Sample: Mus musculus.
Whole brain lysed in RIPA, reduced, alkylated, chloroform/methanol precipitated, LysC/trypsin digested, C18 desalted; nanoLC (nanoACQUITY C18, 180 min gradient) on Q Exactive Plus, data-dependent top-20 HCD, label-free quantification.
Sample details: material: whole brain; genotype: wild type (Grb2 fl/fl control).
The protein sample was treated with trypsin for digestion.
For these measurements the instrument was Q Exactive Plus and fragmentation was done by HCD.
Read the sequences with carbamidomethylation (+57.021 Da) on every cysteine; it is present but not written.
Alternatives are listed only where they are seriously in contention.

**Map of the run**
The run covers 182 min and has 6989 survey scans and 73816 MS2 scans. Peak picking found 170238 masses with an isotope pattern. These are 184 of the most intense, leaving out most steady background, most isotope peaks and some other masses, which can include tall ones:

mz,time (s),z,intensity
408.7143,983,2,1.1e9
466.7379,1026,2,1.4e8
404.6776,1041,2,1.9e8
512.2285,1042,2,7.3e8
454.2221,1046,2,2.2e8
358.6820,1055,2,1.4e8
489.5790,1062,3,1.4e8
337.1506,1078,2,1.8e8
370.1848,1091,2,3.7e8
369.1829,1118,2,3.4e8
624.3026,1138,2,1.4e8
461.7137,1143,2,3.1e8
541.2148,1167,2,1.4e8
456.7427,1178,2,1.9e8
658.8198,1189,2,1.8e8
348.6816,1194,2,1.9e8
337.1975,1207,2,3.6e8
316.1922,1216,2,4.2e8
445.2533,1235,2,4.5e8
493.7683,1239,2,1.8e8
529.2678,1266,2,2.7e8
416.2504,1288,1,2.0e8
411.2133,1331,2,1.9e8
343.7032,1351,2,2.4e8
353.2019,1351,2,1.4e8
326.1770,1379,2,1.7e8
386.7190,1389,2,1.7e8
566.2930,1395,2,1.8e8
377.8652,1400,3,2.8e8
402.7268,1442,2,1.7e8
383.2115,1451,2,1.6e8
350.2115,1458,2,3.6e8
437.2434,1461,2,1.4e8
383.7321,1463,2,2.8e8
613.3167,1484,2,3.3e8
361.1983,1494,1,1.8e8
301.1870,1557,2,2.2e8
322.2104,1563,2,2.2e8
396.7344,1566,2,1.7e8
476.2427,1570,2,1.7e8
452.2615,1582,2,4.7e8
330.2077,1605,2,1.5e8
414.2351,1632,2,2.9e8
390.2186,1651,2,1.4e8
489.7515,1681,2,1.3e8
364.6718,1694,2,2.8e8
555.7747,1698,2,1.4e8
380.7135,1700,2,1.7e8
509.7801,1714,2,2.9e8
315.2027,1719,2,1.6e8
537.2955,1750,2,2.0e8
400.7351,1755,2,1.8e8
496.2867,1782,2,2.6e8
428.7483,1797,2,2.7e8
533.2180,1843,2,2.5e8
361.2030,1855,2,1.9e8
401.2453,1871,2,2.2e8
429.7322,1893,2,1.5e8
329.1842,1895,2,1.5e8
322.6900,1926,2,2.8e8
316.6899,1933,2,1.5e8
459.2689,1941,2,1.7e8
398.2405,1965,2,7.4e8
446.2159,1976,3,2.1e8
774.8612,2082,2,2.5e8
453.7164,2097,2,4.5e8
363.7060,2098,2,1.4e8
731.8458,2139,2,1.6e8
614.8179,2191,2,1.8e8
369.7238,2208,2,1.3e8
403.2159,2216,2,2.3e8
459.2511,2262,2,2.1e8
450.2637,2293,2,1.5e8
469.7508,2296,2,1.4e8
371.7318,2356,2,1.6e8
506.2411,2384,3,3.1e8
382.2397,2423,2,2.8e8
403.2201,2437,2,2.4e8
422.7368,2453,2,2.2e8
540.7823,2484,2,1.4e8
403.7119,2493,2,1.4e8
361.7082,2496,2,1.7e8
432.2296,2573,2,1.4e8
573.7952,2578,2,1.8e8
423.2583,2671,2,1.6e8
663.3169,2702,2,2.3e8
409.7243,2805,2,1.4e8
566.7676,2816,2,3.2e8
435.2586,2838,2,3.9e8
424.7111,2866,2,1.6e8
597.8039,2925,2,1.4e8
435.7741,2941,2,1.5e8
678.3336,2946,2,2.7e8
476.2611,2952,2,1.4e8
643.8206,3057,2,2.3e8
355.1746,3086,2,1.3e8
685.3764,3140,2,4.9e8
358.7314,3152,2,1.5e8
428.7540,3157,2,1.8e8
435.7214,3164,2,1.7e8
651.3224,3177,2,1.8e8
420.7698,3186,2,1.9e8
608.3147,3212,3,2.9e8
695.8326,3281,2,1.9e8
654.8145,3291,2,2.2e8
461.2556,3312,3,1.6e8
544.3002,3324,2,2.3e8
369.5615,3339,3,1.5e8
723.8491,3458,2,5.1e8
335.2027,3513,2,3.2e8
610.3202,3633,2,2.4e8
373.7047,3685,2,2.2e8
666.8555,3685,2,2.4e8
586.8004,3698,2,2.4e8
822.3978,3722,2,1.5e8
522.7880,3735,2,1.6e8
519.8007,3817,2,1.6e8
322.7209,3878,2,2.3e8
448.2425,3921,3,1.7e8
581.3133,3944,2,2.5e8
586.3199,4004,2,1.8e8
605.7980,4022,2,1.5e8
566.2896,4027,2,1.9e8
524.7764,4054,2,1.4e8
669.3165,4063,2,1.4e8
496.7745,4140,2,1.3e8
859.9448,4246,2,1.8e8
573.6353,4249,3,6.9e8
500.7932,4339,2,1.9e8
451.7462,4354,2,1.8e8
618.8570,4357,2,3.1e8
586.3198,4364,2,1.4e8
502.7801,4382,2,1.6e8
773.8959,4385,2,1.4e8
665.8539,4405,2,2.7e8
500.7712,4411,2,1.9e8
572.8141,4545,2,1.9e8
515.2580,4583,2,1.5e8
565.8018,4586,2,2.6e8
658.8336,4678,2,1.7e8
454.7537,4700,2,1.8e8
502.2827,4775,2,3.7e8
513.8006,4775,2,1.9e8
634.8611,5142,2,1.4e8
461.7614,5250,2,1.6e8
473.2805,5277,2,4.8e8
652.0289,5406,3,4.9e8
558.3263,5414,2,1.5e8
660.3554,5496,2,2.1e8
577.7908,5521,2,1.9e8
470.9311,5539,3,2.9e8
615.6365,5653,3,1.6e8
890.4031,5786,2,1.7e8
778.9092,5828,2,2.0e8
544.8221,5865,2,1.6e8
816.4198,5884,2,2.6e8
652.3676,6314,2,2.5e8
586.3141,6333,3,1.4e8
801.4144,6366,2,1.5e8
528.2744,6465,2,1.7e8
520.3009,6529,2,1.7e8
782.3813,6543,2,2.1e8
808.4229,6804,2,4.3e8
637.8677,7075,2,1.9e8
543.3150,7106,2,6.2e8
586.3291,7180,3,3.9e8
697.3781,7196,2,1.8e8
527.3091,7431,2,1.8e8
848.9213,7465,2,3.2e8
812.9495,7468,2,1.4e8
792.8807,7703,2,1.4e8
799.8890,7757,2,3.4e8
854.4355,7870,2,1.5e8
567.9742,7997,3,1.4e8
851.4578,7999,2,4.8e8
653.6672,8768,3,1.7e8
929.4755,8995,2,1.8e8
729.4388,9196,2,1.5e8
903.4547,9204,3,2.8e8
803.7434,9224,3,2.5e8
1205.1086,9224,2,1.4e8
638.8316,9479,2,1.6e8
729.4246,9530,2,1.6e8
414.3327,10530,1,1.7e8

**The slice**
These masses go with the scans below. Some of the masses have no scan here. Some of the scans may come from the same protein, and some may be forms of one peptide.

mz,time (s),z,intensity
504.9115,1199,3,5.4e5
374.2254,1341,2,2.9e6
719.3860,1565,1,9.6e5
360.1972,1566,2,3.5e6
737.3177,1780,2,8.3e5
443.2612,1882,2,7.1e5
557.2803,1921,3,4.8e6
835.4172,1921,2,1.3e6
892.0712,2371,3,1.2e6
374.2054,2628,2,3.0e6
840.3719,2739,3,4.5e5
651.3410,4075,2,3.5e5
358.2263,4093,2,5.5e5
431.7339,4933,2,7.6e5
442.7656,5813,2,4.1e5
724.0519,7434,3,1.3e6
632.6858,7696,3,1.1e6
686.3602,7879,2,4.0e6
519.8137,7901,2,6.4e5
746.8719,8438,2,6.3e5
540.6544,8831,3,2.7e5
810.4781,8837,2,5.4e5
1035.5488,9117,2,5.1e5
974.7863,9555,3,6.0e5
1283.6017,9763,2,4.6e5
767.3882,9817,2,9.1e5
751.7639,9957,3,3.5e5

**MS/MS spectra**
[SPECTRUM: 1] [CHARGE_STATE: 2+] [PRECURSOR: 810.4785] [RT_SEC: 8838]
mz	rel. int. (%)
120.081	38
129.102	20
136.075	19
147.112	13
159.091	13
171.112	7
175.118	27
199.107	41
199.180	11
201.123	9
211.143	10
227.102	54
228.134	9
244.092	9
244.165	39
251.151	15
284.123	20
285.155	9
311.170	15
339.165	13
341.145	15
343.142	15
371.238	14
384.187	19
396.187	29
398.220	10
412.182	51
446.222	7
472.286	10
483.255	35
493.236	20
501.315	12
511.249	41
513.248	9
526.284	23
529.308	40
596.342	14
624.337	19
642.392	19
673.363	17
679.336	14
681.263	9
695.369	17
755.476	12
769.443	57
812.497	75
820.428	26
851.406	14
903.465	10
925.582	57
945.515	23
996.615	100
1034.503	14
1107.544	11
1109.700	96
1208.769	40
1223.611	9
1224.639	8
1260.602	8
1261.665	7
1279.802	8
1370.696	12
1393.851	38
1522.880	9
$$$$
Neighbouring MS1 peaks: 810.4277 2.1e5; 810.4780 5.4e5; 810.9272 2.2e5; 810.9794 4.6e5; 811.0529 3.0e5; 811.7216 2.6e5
Explained peaks: 171.112 internal AV, 175.118 y_1, 199.107 a_2, 201.123 internal VT, 227.102 b_2, 228.134 internal GAV, 244.092 internal EGG, 284.123 b_3, 285.155 internal GGAV, 341.145 b_4, 384.187 a_5, 412.182 b_5, 472.286 y_4, 483.255 a_6, 493.236 b_6-H2O, 511.249 b_6, 529.308 y_5, 596.342 a_7, 624.337 b_7, 642.392 y_6, 695.369 b_8, 755.476 y_7, 812.497 y_8, 925.582 y_9, 996.615 y_10, 1109.700 y_11, 1208.769 y_12, 1279.802 y_13, 1393.851 y_15, 1522.880 y_16
Best hit: PEGGAVLALGLLGPVTR (almost certain)
From: Intercellular adhesion molecule 5 (Icam5, Q60625)

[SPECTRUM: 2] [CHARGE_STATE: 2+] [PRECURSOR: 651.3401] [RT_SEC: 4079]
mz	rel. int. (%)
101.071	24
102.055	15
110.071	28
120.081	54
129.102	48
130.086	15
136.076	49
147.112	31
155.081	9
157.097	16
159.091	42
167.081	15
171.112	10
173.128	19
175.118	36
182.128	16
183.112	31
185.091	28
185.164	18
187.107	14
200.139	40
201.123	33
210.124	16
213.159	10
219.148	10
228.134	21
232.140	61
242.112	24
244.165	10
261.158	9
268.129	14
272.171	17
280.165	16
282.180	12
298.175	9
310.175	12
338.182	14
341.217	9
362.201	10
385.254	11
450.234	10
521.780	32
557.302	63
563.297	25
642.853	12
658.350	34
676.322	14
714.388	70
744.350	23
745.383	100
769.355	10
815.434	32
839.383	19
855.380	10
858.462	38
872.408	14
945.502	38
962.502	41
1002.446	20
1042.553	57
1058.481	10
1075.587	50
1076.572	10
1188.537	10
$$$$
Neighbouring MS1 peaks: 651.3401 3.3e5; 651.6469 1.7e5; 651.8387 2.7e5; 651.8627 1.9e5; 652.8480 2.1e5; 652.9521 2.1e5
Explained peaks: 175.118 y_1, 232.140 y_2, 242.112 b_3-H2O, 280.165 internal PSL-H2O, 298.175 internal PSL, 521.780 y_10^2, 557.302 b_6, 563.297 y_11-H2O^2, 658.350 y_6, 745.383 b_8, 858.462 y_8, 945.502 y_9, 1042.553 y_10
Best hit: ASTPSLSTPLDGR (almost certain)
From: Neuron navigator 3 (Nav3, Q80TN7)
Probable second peptide in the scan: QVLFTPATQAAR, 2+, precursor 651.86. Ions: 228.134 b_2, 341.217 b_3, 714.388 y_7, 815.434 y_8, 962.502 y_9, 1075.587 y_10

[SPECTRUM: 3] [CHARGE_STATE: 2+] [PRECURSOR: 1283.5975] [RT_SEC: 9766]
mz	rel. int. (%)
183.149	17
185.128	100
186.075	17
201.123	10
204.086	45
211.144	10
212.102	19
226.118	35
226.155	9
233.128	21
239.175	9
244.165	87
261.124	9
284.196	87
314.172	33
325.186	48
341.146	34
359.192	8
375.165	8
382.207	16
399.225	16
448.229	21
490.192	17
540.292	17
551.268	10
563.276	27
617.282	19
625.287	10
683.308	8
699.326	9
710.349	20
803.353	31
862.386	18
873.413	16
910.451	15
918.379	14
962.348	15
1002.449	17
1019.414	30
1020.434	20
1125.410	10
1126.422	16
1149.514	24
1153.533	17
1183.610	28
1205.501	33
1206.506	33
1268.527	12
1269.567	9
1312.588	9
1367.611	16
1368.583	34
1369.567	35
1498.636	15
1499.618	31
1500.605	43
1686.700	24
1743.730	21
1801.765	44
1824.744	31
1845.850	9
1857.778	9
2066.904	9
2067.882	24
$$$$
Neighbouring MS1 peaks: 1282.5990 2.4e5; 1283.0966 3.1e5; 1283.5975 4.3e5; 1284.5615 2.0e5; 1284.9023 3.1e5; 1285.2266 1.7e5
Explained peaks: 185.128 b_2, 226.155 y_2-H2O, 244.165 y_2, 284.196 b_3, 314.172 internal VVD, 325.186 internal PLN, 359.192 y_3, 382.207 internal PLNG, 617.282 y_5, 699.326 internal PLNGWM, 803.353 y_6, 918.379 y_7, 1019.414 y_8, 1205.501 y_9, 1206.506 y_9+i, 1368.583 y_10, 1499.618 y_11, 2066.904 y_16
Best hit: AIVVDPLNGWMYWTDWEEDPK with an M+2 precursor (highly likely); alternatively AIVVDPLN(deam)GWMYWTDWEEDPK with an M+1 precursor (less likely)
From: Prolow-density lipoprotein receptor-related protein 1 (Lrp1, Q91ZX7)

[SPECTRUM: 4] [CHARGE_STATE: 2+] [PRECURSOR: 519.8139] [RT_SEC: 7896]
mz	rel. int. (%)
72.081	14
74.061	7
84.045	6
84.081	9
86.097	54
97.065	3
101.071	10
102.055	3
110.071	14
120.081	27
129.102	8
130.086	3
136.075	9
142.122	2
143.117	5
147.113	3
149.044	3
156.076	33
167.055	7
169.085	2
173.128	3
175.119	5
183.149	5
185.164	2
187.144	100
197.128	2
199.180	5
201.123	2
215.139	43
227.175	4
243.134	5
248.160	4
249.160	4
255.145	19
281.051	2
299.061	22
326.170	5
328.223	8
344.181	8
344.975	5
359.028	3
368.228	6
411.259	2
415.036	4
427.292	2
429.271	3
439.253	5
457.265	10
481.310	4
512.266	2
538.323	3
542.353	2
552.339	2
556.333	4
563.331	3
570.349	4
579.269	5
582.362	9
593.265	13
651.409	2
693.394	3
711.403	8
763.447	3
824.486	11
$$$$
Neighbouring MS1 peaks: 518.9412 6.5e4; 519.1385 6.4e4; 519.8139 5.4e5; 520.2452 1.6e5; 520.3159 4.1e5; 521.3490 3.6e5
Explained peaks: 72.081 immonium V, 74.061 a_1, 84.045 immonium E-H2O, 86.097 immonium L/I, 102.055 immonium E, 110.071 immonium H, 156.076 y_1, 187.144 a_2, 197.128 b_2-H2O, 199.180 internal LL-CO, 215.139 b_2, 227.175 internal LL, 243.134 internal LE, 255.145 y_2, 326.170 internal LET-H2O, 328.223 b_3, 344.181 internal LET, 368.228 y_3, 427.292 internal TLLV, 429.271 a_4, 439.253 b_4-H2O, 457.265 b_4, 481.310 y_4, 582.362 y_5, 693.394 y_6-H2O, 711.403 y_6, 824.486 y_7
Best hit: TLLETLLVH (almost certain)
From: Protocadherin 1 (Pcdh1, F7BJK1)

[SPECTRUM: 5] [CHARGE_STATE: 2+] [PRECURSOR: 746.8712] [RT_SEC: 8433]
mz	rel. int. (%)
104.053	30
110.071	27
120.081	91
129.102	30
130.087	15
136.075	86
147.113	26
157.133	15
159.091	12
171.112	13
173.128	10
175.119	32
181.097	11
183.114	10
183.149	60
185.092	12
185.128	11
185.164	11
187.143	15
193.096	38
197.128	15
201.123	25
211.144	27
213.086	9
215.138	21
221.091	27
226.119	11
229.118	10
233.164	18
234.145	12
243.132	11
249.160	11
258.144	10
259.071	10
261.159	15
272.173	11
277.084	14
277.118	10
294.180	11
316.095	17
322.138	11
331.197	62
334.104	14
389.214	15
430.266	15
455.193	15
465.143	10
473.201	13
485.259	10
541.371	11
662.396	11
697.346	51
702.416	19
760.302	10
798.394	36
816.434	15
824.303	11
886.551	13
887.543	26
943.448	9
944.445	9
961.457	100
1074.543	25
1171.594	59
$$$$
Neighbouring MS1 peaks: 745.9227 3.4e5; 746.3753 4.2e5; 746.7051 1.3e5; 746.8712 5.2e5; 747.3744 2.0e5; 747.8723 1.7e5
Explained peaks: 104.053 immonium M, 120.081 immonium F, 136.075 immonium Y, 175.119 y_1, 183.149 internal PI-CO, 193.096 a_2, 211.144 internal PI, 221.091 b_2, 322.138 b_3, 697.346 y_5, 798.394 y_6, 943.448 y_7-H2O, 944.445 y_7-H2O+i, 961.457 y_7, 1074.543 y_8, 1171.594 y_9
Best hit: GYTPIYTPFFMR (highly likely)
From: Serine--tRNA ligase, cytoplasmic (Sars1, P26638)

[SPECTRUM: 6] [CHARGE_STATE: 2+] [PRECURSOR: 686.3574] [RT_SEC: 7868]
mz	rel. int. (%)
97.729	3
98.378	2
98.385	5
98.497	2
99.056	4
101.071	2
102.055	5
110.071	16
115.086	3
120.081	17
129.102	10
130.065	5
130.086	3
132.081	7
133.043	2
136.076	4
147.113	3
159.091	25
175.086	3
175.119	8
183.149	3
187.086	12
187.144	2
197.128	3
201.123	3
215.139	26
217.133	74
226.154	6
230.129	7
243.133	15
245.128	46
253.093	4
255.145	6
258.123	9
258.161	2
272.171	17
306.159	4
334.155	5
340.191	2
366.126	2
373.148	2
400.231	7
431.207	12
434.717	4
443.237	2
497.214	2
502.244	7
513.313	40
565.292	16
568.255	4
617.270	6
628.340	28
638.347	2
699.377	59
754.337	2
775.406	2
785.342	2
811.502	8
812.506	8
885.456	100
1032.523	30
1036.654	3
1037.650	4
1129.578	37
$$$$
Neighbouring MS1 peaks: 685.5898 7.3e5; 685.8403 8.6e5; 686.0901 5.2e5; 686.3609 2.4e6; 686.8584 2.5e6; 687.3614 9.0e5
Explained peaks: 101.071 immonium Q, 102.055 immonium E, 120.081 immonium F, 159.091 immonium W, 175.119 y_1, 215.139 a_2, 217.133 internal PF-CO, 230.129 internal WA-CO, 243.133 b_2, 245.128 internal PF, 255.145 y_2-NH3, 258.123 internal WA, 272.171 y_2, 306.159 y_5-NH3^2, 334.155 internal FW, 373.148 internal WAD, 400.231 y_3, 431.207 internal PFW, 434.717 y_7-NH3^2, 502.244 internal PFWA, 513.313 y_4, 565.292 y_9^2, 617.270 internal PFWAD, 628.340 y_5, 699.377 y_6, 885.456 y_7, 1032.523 y_8, 1129.578 y_9
Best hit: LEPFWADLQPR (almost certain)
From: Intercellular adhesion molecule 5 (Icam5, Q60625)

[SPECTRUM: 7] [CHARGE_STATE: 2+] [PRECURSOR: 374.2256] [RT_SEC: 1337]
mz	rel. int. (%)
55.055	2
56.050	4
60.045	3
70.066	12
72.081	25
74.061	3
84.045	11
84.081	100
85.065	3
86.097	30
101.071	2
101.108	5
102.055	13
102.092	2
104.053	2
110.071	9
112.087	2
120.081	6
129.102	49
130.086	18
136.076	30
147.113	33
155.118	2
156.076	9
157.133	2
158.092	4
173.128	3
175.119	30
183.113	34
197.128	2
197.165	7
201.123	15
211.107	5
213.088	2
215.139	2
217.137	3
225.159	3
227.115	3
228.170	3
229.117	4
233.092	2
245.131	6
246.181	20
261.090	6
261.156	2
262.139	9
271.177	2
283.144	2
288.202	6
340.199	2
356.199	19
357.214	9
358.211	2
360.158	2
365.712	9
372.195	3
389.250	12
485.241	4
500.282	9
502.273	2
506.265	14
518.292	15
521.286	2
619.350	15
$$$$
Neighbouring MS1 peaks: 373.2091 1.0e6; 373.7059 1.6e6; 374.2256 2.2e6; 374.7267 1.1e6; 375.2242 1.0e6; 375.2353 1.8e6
Explained peaks: 72.081 immonium V, 84.081 immonium K-NH3, 86.097 immonium L/I, 101.108 immonium K, 104.053 immonium M, 129.102 y_1-H2O, 130.086 y_1-NH3, 147.113 y_1, 228.170 y_2-H2O, 246.181 y_2, 365.712 precursor-NH3^2, 502.273 b_5
Best hit: ILAGM(ox)VK (about even); alternatively SIPFGVK (less likely)

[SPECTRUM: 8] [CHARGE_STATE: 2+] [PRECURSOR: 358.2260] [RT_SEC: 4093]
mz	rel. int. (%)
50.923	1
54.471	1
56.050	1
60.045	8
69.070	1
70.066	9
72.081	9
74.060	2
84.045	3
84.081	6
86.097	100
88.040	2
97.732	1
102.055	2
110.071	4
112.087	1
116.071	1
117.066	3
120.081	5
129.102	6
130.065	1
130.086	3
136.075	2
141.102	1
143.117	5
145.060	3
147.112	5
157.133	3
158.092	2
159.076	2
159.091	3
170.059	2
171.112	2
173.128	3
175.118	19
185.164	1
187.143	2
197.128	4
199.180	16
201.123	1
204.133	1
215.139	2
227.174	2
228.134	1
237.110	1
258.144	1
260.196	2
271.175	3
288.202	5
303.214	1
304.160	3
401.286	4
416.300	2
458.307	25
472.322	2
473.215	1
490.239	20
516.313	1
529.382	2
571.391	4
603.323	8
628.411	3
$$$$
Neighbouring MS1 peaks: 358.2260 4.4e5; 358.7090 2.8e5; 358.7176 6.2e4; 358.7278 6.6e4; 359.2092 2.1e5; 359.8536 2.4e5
Explained peaks: 60.045 a_1, 86.097 immonium L/I, 112.087 immonium R-NH3, 117.066 a_2, 143.117 internal GL-CO, 145.060 b_2, 158.092 y_1-NH3, 171.112 internal GL, 175.118 y_1, 199.180 internal LL-CO, 227.174 internal LL, 228.134 internal GLG, 258.144 b_3, 271.175 y_2-NH3, 288.202 y_2, 401.286 y_3, 458.307 y_4, 571.391 y_5, 628.411 y_6
Best hit: SGLGLLR (almost certain)
From: PNMA family member 8B (Pnma8b, G3X9N3)

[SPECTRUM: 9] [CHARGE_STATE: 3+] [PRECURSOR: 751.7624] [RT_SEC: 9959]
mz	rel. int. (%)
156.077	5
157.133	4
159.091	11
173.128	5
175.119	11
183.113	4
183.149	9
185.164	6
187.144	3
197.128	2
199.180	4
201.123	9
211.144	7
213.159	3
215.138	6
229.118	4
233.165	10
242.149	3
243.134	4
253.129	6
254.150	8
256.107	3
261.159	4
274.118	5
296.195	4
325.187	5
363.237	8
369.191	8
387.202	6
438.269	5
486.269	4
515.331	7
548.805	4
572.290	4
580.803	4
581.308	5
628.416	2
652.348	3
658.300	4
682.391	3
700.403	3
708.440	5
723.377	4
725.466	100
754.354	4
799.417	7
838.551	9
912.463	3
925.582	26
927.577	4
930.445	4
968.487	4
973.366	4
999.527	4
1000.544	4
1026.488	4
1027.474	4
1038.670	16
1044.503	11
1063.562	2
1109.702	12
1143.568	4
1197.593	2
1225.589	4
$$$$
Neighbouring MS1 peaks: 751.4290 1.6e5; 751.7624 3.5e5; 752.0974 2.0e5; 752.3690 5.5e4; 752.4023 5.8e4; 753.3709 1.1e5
Explained peaks: 159.091 immonium W, 173.128 internal SL-CO, 175.119 y_1, 183.113 internal SL-H2O, 183.149 internal IP-CO, 185.164 internal LV-CO, 187.144 internal TL-CO, 197.128 internal TL-H2O, 201.123 internal SL, 211.144 internal IP, 213.159 internal LV, 215.138 internal TL, 229.118 internal LD, 256.107 b_2-H2O, 274.118 b_2, 325.187 internal PLN, 363.237 y_6^2, 369.191 b_3-H2O, 387.202 b_3, 438.269 internal IPLN, 486.269 b_4, 515.331 y_4, 628.416 y_5, 682.391 b_6-H2O, 700.403 b_6, 708.440 y_6-NH3, 725.466 y_6, 838.551 y_7, 925.582 y_8, 1026.488 b_9-H2O, 1027.474 b_9-NH3, 1038.670 y_9, 1044.503 b_9, 1109.702 y_10, 1143.568 b_10
Best hit: WSLVTLDDNVALSIPLNLIR with an M+1 precursor (almost certain)
From: Transmembrane protein 132B (Tmem132b, F7BAB2)

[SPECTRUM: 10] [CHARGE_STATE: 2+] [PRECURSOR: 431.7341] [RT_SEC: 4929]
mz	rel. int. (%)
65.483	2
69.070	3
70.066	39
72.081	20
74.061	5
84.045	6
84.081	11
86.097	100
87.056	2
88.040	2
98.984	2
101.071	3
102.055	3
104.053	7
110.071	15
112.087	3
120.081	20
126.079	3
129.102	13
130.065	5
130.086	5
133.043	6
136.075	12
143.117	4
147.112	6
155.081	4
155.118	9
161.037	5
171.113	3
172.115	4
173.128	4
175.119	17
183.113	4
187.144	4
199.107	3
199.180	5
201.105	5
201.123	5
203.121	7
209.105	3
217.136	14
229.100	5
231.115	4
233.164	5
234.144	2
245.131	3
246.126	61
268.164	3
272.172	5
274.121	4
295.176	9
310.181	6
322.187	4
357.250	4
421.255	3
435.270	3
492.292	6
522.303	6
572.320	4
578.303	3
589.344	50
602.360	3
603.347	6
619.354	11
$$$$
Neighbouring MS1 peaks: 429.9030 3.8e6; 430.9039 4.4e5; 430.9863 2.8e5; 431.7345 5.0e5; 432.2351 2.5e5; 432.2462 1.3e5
Explained peaks: 70.066 immonium P, 86.097 immonium L/I, 112.087 immonium R-NH3, 120.081 immonium F, 133.043 a_1, 143.117 internal GI-CO, 155.081 internal PG, 171.113 internal GI, 175.119 y_1, 246.126 a_2, 268.164 internal IPG, 274.121 b_2, 295.176 y_5^2, 322.187 y_2, 435.270 y_3, 492.292 y_4, 572.320 y_5-NH3, 589.344 y_5
Best hit: CIPGIFR (almost certain)
From: Prolow-density lipoprotein receptor-related protein 1 (Lrp1, Q91ZX7)

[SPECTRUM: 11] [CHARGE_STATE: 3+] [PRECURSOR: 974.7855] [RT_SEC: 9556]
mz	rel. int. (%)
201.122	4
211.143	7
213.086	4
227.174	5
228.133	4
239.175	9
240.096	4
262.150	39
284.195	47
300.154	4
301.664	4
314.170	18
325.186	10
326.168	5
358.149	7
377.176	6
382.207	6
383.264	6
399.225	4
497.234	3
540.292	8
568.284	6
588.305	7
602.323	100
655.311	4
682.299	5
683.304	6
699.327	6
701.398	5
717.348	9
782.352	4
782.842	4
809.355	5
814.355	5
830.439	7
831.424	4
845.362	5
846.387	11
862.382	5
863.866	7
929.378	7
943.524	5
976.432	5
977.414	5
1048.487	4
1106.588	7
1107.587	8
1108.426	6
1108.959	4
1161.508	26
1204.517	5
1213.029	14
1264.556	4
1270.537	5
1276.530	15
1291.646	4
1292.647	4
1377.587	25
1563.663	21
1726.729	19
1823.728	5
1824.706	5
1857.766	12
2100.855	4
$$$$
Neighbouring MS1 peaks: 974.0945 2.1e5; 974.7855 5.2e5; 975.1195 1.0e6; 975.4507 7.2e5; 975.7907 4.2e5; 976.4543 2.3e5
Explained peaks: 211.143 internal PL, 213.086 internal DP, 228.133 internal LN, 262.150 y_2, 284.195 b_3, 301.664 y_5^2, 314.170 internal VVD, 325.186 internal PLN, 326.168 internal DPL, 358.149 internal NGW, 377.176 y_3, 382.207 internal PLNG, 383.264 b_4, 568.284 internal PLNGW, 602.323 y_5, 699.327 internal PLNGWM, 717.348 y_6, 846.387 y_7, 863.866 y_13^2, 929.378 y_14^2, 1161.508 y_9, 1204.517 y_19-NH3^2, 1213.029 y_19^2, 1270.537 y_20^2, 1276.530 y_10, 1377.587 y_11, 1563.663 y_12, 1726.729 y_13, 1857.766 y_14, 2100.855 y_16
Best hit: AIVVDPLNGWMYWTDWEEDPKDSR (almost certain)
From: Prolow-density lipoprotein receptor-related protein 1 (Lrp1, Q91ZX7)

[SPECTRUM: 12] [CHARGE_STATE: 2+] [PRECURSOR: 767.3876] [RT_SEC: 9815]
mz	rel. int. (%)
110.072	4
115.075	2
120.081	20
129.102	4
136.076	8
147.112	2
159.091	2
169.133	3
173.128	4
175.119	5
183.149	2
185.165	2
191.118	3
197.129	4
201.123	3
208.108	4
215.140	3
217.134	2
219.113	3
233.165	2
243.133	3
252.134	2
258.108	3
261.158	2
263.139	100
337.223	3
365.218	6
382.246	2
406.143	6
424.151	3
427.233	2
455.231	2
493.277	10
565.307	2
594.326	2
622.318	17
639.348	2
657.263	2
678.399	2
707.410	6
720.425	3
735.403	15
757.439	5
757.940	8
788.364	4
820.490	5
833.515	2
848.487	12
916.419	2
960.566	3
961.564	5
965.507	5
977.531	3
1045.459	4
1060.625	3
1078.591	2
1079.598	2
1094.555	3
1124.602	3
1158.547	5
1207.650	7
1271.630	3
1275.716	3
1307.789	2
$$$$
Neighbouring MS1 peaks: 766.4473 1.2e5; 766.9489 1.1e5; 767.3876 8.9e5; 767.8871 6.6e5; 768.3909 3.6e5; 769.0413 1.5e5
Explained peaks: 120.081 immonium F, 215.140 internal EL-CO, 243.133 internal EL, 252.134 internal PPG, 258.108 internal QE, 263.139 y_2, 365.218 internal PPGL, 406.143 b_3-H2O, 424.151 b_3, 493.277 internal PPGLQ, 622.318 internal PPGLQE, 657.263 b_6-H2O, 788.364 b_7, 916.419 b_8, 1045.459 b_9, 1094.555 b_10-CH4SO, 1158.547 b_10, 1271.630 b_11
Best hit: EFM(ox)PPGLQELIPF (almost certain)
From: Serine--tRNA ligase, cytoplasmic (Sars1, P26638)

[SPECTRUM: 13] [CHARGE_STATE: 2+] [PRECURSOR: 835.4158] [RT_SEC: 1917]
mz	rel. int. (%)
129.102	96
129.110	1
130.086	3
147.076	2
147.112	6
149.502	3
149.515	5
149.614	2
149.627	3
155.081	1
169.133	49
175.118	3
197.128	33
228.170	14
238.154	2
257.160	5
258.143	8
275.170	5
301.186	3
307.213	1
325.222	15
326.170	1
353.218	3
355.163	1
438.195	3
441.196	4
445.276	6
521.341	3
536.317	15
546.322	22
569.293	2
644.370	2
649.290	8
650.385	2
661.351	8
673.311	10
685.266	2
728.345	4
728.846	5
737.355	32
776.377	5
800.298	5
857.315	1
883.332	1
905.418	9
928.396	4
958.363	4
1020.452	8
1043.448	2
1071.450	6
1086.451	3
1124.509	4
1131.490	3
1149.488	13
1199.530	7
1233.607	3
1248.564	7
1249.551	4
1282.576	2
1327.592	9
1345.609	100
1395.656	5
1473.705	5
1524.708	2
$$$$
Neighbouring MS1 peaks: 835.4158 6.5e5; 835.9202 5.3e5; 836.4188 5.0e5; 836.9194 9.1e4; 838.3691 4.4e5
Explained peaks: 129.102 y_1-H2O, 130.086 y_1-NH3, 147.112 y_1, 169.133 a_2, 197.128 b_2, 228.170 internal VK, 257.160 y_2-H2O, 258.143 y_2-NH3, 275.170 y_2, 307.213 b_3-H2O, 325.222 b_3, 326.170 internal PVE, 441.196 internal PVED, 445.276 y_4, 521.341 b_5, 546.322 y_5, 650.385 b_6, 661.351 y_6, 673.311 y_12^2, 685.266 internal PVEDED, 728.345 y_13-H2O^2, 728.846 y_13-NH3^2, 737.355 y_13^2, 776.377 y_7, 905.418 y_8, 1020.452 y_9, 1124.509 b_10, 1149.488 y_10, 1248.564 y_11, 1282.576 b_12, 1327.592 y_12-H2O, 1345.609 y_12, 1395.656 b_13, 1473.705 y_13
Best hit: PVKPVEDEDDTGLQK (almost certain)
From: Protocadherin 1 (Pcdh1, F7BJK1)

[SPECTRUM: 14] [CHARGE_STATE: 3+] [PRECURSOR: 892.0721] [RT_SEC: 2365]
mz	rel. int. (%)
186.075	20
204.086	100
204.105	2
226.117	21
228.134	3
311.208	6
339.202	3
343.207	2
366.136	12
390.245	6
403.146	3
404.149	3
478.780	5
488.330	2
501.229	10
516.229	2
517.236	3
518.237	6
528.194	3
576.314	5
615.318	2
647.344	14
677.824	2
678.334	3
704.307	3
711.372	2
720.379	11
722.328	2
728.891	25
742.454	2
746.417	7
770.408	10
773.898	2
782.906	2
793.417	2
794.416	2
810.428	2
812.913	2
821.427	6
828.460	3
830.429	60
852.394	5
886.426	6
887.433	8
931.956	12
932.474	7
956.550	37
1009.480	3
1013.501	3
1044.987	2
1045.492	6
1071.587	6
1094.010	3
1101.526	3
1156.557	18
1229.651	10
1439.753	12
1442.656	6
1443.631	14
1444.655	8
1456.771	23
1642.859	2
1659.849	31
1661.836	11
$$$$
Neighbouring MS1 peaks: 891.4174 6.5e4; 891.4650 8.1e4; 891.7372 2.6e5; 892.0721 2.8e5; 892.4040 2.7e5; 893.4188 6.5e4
Explained peaks: 186.075 ox HexNAc-H2O, 204.086 ox HexNAc, 228.134 b_2, 366.136 ox HexHexNAc, 390.245 y_3, 478.780 y_9^2, 501.229 b_5, 528.194 ox Hex2HexNAc, 576.314 y_5, 615.318 y_12^2, 647.344 y_6, 711.372 b_7, 728.891 Y0^2, 746.417 y_7, 793.417 b_8-NH3, 794.416 b_8-NH3+i, 810.428 b_8, 830.429 Y1^2, 931.956 Y2^2, 956.550 y_9, 1071.587 y_10, 1094.010 Y4^2, 1229.651 y_12, 1456.771 Y0, 1659.849 Y1
Best hit: LN(HexNAc2Hex5)GTDPIVAADSKR with an M+1 precursor (highly likely)
From: Prolow-density lipoprotein receptor-related protein 1 (Lrp1, Q91ZX7)

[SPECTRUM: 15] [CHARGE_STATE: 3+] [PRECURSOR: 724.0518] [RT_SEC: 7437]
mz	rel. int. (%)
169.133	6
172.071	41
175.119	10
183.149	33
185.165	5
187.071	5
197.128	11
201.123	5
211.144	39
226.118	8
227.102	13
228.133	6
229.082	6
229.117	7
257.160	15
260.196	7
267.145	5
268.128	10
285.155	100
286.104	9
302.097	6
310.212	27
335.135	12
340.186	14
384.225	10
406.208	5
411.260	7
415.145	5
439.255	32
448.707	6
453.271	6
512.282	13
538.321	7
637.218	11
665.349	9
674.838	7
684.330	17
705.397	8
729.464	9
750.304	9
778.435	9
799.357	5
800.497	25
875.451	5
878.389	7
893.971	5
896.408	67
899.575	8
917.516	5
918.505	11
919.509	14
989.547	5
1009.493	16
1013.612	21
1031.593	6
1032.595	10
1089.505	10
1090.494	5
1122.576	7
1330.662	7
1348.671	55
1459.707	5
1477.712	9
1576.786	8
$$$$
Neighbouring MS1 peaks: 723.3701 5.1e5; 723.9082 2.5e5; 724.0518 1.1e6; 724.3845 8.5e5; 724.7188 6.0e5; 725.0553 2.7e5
Explained peaks: 169.133 internal VP-CO, 172.071 b_2, 183.149 internal PI-CO, 197.128 internal VP, 201.123 internal VE-CO, 211.144 internal PI, 227.102 internal EP, 229.117 internal VE, 257.160 a_3, 260.196 y_2, 267.145 b_3-H2O, 268.128 b_3-NH3, 285.155 b_3, 310.212 internal IVP, 340.186 internal PEI, 384.225 b_4, 439.255 internal PIVE, 448.707 y_8^2, 453.271 internal PEIL, 512.282 y_4, 637.218 internal PDGDHD, 665.349 internal PIVEPE, 674.838 y_12^2, 684.330 y_6, 799.357 y_7, 896.408 y_8, 1009.493 y_9, 1122.576 y_10, 1330.662 y_12-H2O, 1348.671 y_12, 1459.707 y_13-H2O, 1477.712 y_13, 1576.786 y_14
Best hit: NGIVPIVEPEILPDGDHDLK (almost certain)
From: Fructose-bisphosphate aldolase A (Aldoa, P05064) (or a close relative)

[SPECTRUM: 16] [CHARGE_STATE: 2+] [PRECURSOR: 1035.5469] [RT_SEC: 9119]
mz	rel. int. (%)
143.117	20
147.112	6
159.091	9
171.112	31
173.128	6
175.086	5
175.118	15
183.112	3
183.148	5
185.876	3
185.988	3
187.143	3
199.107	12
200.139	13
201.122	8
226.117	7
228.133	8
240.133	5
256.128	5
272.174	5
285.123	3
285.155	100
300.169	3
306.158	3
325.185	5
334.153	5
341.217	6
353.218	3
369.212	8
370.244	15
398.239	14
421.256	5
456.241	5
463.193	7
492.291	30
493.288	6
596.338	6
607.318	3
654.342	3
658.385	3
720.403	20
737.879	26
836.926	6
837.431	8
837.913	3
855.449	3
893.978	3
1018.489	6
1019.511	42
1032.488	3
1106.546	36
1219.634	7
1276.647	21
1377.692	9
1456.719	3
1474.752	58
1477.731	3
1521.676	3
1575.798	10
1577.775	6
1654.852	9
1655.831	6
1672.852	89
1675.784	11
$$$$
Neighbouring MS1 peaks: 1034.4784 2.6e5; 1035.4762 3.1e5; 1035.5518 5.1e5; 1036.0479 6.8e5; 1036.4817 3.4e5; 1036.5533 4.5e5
Explained peaks: 143.117 a_2, 171.112 b_2, 173.128 internal LS-CO, 175.118 y_1, 183.112 internal LS-H2O, 199.107 internal PT, 200.139 internal IN-CO, 201.122 internal LS, 228.133 internal IN, 256.128 internal PTG, 285.155 b_3, 325.185 internal NLP, 341.217 internal INL, 369.212 internal PTGL, 370.244 a_4, 398.239 b_4, 421.256 y_3, 456.241 internal PTGLS, 492.291 y_4, 596.338 b_6, 607.318 y_5, 720.403 y_6, 737.879 y_14^2, 836.926 y_16^2, 837.431 y_16^2+i, 1019.511 y_9, 1106.546 y_10, 1219.634 y_11, 1276.647 y_12, 1377.692 y_13, 1474.752 y_14, 1575.798 y_15, 1654.852 y_16-H2O, 1655.831 y_16-NH3, 1672.852 y_16
Best hit: GINLPTPTGLSPSDLDAFVR (almost certain)
From: Coiled-coil and C2 domain-containing protein 1A (Cc2d1a, Q8K1A6)

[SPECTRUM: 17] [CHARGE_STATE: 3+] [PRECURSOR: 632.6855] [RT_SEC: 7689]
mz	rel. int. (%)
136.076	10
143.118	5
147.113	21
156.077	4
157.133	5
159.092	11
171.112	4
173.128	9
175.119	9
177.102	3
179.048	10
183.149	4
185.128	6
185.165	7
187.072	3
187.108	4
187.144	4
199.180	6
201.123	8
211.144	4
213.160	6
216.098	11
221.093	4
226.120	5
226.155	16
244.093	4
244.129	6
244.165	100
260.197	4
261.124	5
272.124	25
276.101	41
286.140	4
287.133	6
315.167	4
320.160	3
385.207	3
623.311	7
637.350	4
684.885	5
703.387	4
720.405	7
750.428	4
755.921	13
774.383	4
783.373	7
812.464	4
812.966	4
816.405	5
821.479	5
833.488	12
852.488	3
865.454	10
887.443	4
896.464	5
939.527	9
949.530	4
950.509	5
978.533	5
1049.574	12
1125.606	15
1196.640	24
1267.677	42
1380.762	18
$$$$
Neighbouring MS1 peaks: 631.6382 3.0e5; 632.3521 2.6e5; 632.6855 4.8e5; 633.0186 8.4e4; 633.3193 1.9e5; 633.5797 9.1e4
Explained peaks: -
Best hit: none found

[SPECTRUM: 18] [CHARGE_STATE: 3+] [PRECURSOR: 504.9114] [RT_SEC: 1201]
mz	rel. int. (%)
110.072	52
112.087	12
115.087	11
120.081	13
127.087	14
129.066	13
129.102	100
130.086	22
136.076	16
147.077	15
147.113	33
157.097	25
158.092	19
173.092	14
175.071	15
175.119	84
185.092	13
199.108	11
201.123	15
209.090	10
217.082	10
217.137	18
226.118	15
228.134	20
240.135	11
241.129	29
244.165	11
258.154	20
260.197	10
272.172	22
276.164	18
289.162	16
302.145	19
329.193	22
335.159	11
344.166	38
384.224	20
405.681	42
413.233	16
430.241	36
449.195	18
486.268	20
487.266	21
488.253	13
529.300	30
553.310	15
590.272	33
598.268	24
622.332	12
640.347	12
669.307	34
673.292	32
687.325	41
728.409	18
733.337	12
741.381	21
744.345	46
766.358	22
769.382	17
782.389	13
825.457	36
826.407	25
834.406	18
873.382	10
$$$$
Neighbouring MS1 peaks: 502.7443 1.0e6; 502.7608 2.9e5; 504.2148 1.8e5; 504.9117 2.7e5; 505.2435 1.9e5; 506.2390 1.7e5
Explained peaks: 112.087 immonium R-NH3, 158.092 y_1-NH3, 175.119 y_1, 241.129 b_2-NH3, 258.154 b_2, 272.172 y_2, 329.193 y_3, 335.159 y_6-H2O^2, 344.166 y_6^2, 430.241 y_4, 553.310 b_5, 590.272 y_5, 622.332 b_6-H2O, 640.347 b_6, 687.325 y_6, 744.345 y_7, 769.382 b_7, 826.407 b_8, 873.382 y_8
Best hit: TRPPTSEGPCTGPR (almost certain)
From: 4.1G protein (Epb41l2, Q811C0)

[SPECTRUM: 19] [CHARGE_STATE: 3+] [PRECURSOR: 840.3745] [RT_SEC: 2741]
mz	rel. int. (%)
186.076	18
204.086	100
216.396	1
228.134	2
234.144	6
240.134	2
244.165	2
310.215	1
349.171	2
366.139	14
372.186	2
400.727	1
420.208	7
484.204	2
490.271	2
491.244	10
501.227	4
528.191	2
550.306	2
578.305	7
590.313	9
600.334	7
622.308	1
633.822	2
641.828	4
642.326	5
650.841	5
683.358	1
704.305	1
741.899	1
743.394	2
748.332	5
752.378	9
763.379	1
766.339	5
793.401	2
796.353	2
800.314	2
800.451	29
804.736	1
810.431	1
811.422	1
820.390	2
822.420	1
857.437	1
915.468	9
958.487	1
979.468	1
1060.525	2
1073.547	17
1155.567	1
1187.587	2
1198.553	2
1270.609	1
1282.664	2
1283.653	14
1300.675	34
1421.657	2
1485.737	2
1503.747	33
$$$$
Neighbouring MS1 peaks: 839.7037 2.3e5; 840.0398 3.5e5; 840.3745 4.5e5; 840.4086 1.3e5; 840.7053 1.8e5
Explained peaks: 186.076 ox HexNAc-H2O, 204.086 ox HexNAc, 228.134 b_2, 234.144 y_2, 349.171 y_3, 366.139 ox HexHexNAc, 400.727 y_8^2, 420.208 y_4, 484.204 b_5-NH3, 491.244 y_5, 501.227 b_5, 528.191 ox Hex2HexNAc, 590.313 y_6, 650.841 Y0^2, 752.378 Y1^2, 793.401 b_8-NH3, 800.451 y_8, 810.431 b_8, 915.468 y_9, 1073.547 y_11, 1187.587 y_12, 1300.675 Y0, 1503.747 Y1
Best hit: LN(HexNAc2Hex5)GTDPIVAADSK with an M+2 precursor (highly likely)
From: Prolow-density lipoprotein receptor-related protein 1 (Lrp1, Q91ZX7)

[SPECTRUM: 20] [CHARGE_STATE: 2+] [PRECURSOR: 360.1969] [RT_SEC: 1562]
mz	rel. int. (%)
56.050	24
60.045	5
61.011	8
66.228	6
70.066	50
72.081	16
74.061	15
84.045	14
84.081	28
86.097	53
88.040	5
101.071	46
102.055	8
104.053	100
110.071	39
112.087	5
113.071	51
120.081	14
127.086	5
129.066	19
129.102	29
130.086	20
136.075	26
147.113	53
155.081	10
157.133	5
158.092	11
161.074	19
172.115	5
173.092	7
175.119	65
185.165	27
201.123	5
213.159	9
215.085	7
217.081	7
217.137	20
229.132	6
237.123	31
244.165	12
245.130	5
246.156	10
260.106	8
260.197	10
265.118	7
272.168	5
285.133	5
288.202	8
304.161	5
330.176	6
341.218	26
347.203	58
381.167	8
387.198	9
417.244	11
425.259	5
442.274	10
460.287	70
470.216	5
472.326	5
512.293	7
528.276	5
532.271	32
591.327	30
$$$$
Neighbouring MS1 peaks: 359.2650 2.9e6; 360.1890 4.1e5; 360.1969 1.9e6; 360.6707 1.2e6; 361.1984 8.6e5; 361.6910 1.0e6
Explained peaks: 74.061 immonium T, 86.097 immonium L/I, 101.071 a_2, 104.053 immonium M, 112.087 immonium R-NH3, 129.066 b_2, 158.092 y_1-NH3, 175.119 y_1, 229.132 y_2-NH3, 246.156 y_2, 260.106 b_3, 330.176 y_3-NH3, 347.203 y_3, 442.274 y_4-H2O, 460.287 y_4, 591.327 y_5
Best hit: GAMLTAR (almost certain)
From: Intercellular adhesion molecule 5 (Icam5, Q60625)

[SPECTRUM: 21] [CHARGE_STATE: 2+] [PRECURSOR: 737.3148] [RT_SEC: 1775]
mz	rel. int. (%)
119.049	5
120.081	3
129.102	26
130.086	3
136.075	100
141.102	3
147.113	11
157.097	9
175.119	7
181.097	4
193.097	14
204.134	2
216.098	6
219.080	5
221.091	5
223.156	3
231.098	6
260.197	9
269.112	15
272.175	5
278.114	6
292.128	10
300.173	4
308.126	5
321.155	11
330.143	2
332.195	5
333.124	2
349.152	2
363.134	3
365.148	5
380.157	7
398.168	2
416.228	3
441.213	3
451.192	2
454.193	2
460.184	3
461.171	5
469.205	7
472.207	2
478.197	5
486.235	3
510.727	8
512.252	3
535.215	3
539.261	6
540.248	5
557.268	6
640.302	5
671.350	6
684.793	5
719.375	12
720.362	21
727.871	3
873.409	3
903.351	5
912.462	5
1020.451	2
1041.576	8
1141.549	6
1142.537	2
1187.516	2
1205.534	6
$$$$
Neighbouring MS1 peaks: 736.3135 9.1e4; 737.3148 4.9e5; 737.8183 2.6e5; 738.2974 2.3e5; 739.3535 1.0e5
Explained peaks: 129.102 a_2, 136.075 immonium Y, 157.097 b_2, 193.097 internal GY-CO, 216.098 internal SQ, 219.080 internal M(ox)A, 221.091 internal GY, 269.112 y_2, 278.114 internal GGY, 308.126 y_3-H2O, 330.143 internal GSNA, 333.124 internal M(ox)AGG, 349.152 internal AGGY, 363.134 internal SQM(ox), 365.148 y_4-H2O, 398.168 b_5-NH3, 454.193 y_5, 469.205 b_6-NH3, 486.235 b_6, 539.261 b_7-H2O, 540.248 b_7-NH3, 557.268 b_7, 640.302 b_8-H2O, 873.409 b_10, 1020.451 b_11, 1187.516 b_14-H2O, 1205.534 b_14
Best hit: GVGSNAATSQM(ox)AGGYS (highly likely)
From: Plasmolipin (Pllp, Q9DCU2)

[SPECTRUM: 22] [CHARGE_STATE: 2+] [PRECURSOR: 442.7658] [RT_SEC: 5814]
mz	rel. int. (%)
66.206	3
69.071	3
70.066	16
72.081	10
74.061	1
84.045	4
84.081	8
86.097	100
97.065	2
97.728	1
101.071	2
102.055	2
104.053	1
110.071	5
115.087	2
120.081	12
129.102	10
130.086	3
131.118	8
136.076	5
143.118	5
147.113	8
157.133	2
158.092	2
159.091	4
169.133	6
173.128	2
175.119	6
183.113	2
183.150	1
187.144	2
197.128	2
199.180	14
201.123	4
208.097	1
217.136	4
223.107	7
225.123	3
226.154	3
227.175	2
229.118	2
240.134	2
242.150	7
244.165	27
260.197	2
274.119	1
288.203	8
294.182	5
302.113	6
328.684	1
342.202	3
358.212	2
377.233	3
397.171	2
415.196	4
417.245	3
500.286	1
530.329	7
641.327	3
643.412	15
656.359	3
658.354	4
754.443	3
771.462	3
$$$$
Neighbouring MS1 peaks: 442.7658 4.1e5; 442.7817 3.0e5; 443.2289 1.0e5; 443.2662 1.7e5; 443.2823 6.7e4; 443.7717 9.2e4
Explained peaks: 70.066 immonium P, 84.081 immonium K-NH3, 86.097 immonium L/I, 129.102 y_1-H2O, 130.086 y_1-NH3, 147.113 y_1, 159.091 immonium W, 199.180 a_2, 201.123 internal ID-CO, 226.154 y_2-H2O, 227.175 b_2, 229.118 internal ID, 244.165 y_2, 274.119 internal DW-CO, 302.113 internal DW, 342.202 b_3, 415.196 internal IDW, 641.327 y_5-NH3, 658.354 y_5
Best hit: IIDWIPK (highly likely)
From: Neuron navigator 3 (Nav3, Q80TN7) (or a close relative)

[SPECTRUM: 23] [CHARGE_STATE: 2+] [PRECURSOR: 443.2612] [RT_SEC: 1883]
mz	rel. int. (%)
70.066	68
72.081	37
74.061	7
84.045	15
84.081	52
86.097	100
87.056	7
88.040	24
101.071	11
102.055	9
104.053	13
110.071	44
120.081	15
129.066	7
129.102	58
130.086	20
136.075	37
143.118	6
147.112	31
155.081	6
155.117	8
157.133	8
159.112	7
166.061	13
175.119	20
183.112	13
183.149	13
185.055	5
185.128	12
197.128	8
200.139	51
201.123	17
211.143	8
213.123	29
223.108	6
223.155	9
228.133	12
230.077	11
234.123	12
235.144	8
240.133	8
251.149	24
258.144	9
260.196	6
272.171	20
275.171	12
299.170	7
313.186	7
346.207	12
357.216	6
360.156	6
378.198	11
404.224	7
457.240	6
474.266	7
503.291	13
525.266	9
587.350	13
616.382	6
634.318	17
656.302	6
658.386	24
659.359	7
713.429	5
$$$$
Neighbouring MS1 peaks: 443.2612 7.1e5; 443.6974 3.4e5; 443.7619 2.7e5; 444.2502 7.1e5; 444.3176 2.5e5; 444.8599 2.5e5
Explained peaks: 84.045 immonium Q-NH3, 84.081 immonium K-NH3, 86.097 immonium L/I, 87.056 a_1, 101.071 immonium Q, 129.102 y_1-H2O, 130.086 y_1-NH3, 147.112 y_1, 200.139 a_2, 228.133 b_2, 258.144 y_2-NH3, 275.171 y_2, 299.170 b_3, 313.186 internal ALQ, 346.207 y_3, 457.240 y_4-NH3, 474.266 y_4, 587.350 y_5, 658.386 y_6
Best hit: NLALQAQK (almost certain)
From: Tumor necrosis factor alpha-induced protein 8-like protein 3 (Tnfaip8l3, Q3TBL6)

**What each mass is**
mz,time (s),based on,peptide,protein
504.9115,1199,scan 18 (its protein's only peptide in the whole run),TRPPTSEGPCTGPR,Epb41l2 (rests on one peptide)
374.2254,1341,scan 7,ILAGM(ox)VK (only a guess),-
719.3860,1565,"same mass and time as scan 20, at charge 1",GAMLTAR,Icam5
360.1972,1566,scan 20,GAMLTAR,Icam5
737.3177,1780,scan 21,GVGSNAATSQM(ox)AGGYS,Pllp
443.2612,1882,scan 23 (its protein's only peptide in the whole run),NLALQAQK,Tnfaip8l3 (rests on one peptide)
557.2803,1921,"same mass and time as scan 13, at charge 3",PVKPVEDEDDTGLQK,Pcdh1
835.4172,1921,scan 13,PVKPVEDEDDTGLQK,Pcdh1
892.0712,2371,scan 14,LN(HexNAc2Hex5)GTDPIVAADSKR with an M+1 precursor,Lrp1
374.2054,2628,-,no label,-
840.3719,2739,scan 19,LN(HexNAc2Hex5)GTDPIVAADSK with an M+2 precursor,Lrp1
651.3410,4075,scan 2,ASTPSLSTPLDGR,Nav3
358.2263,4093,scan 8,SGLGLLR,Pnma8b
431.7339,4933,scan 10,CIPGIFR,Lrp1
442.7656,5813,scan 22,IIDWIPK,Nav3 (or a close relative)
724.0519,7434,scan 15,NGIVPIVEPEILPDGDHDLK,Aldoa (or a close relative)
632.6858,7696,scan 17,no label,-
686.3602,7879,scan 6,LEPFWADLQPR,Icam5
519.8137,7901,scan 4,TLLETLLVH,Pcdh1
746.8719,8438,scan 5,GYTPIYTPFFMR,Sars1
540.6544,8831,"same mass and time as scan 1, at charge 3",PEGGAVLALGLLGPVTR,Icam5
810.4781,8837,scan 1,PEGGAVLALGLLGPVTR,Icam5
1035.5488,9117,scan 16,GINLPTPTGLSPSDLDAFVR,Cc2d1a
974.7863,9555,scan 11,AIVVDPLNGWMYWTDWEEDPKDSR,Lrp1
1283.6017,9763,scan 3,AIVVDPLNGWMYWTDWEEDPK with an M+2 precursor,Lrp1
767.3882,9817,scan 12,EFM(ox)PPGLQELIPF,Sars1
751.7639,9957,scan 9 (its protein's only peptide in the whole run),WSLVTLDDNVALSIPLNLIR with an M+1 precursor,Tmem132b (rests on one peptide)

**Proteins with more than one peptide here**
- Scans 1, 6 and 20: 3 peptides of Intercellular adhesion molecule 5 (Icam5, Q60625). These scans cover residues 31-41, 178-184 and 446-462 of its 917 residues.
- Scans 2 and 22: 2 peptides of Neuron navigator 3 (Nav3, Q80TN7). These scans cover residues 575-587 and 2187-2193 of its 2359 residues. 1 of the peptides could also come from a close relative.
- Scans 3, 10, 11, 14 and 19: 5 peptides of Prolow-density lipoprotein receptor-related protein 1 (Lrp1, Q91ZX7). These scans cover residues 653-676, 3427-3433 and 4075-4088 of its 4545 residues.
- Scans 4 and 13: 2 peptides of Protocadherin 1 (Pcdh1, F7BJK1). These scans cover residues 659-667 and 760-774 of its 1077 residues.
- Scans 5 and 12: 2 peptides of Serine--tRNA ligase, cytoplasmic (Sars1, P26638). These scans cover residues 219-230 and 458-470 of its 512 residues.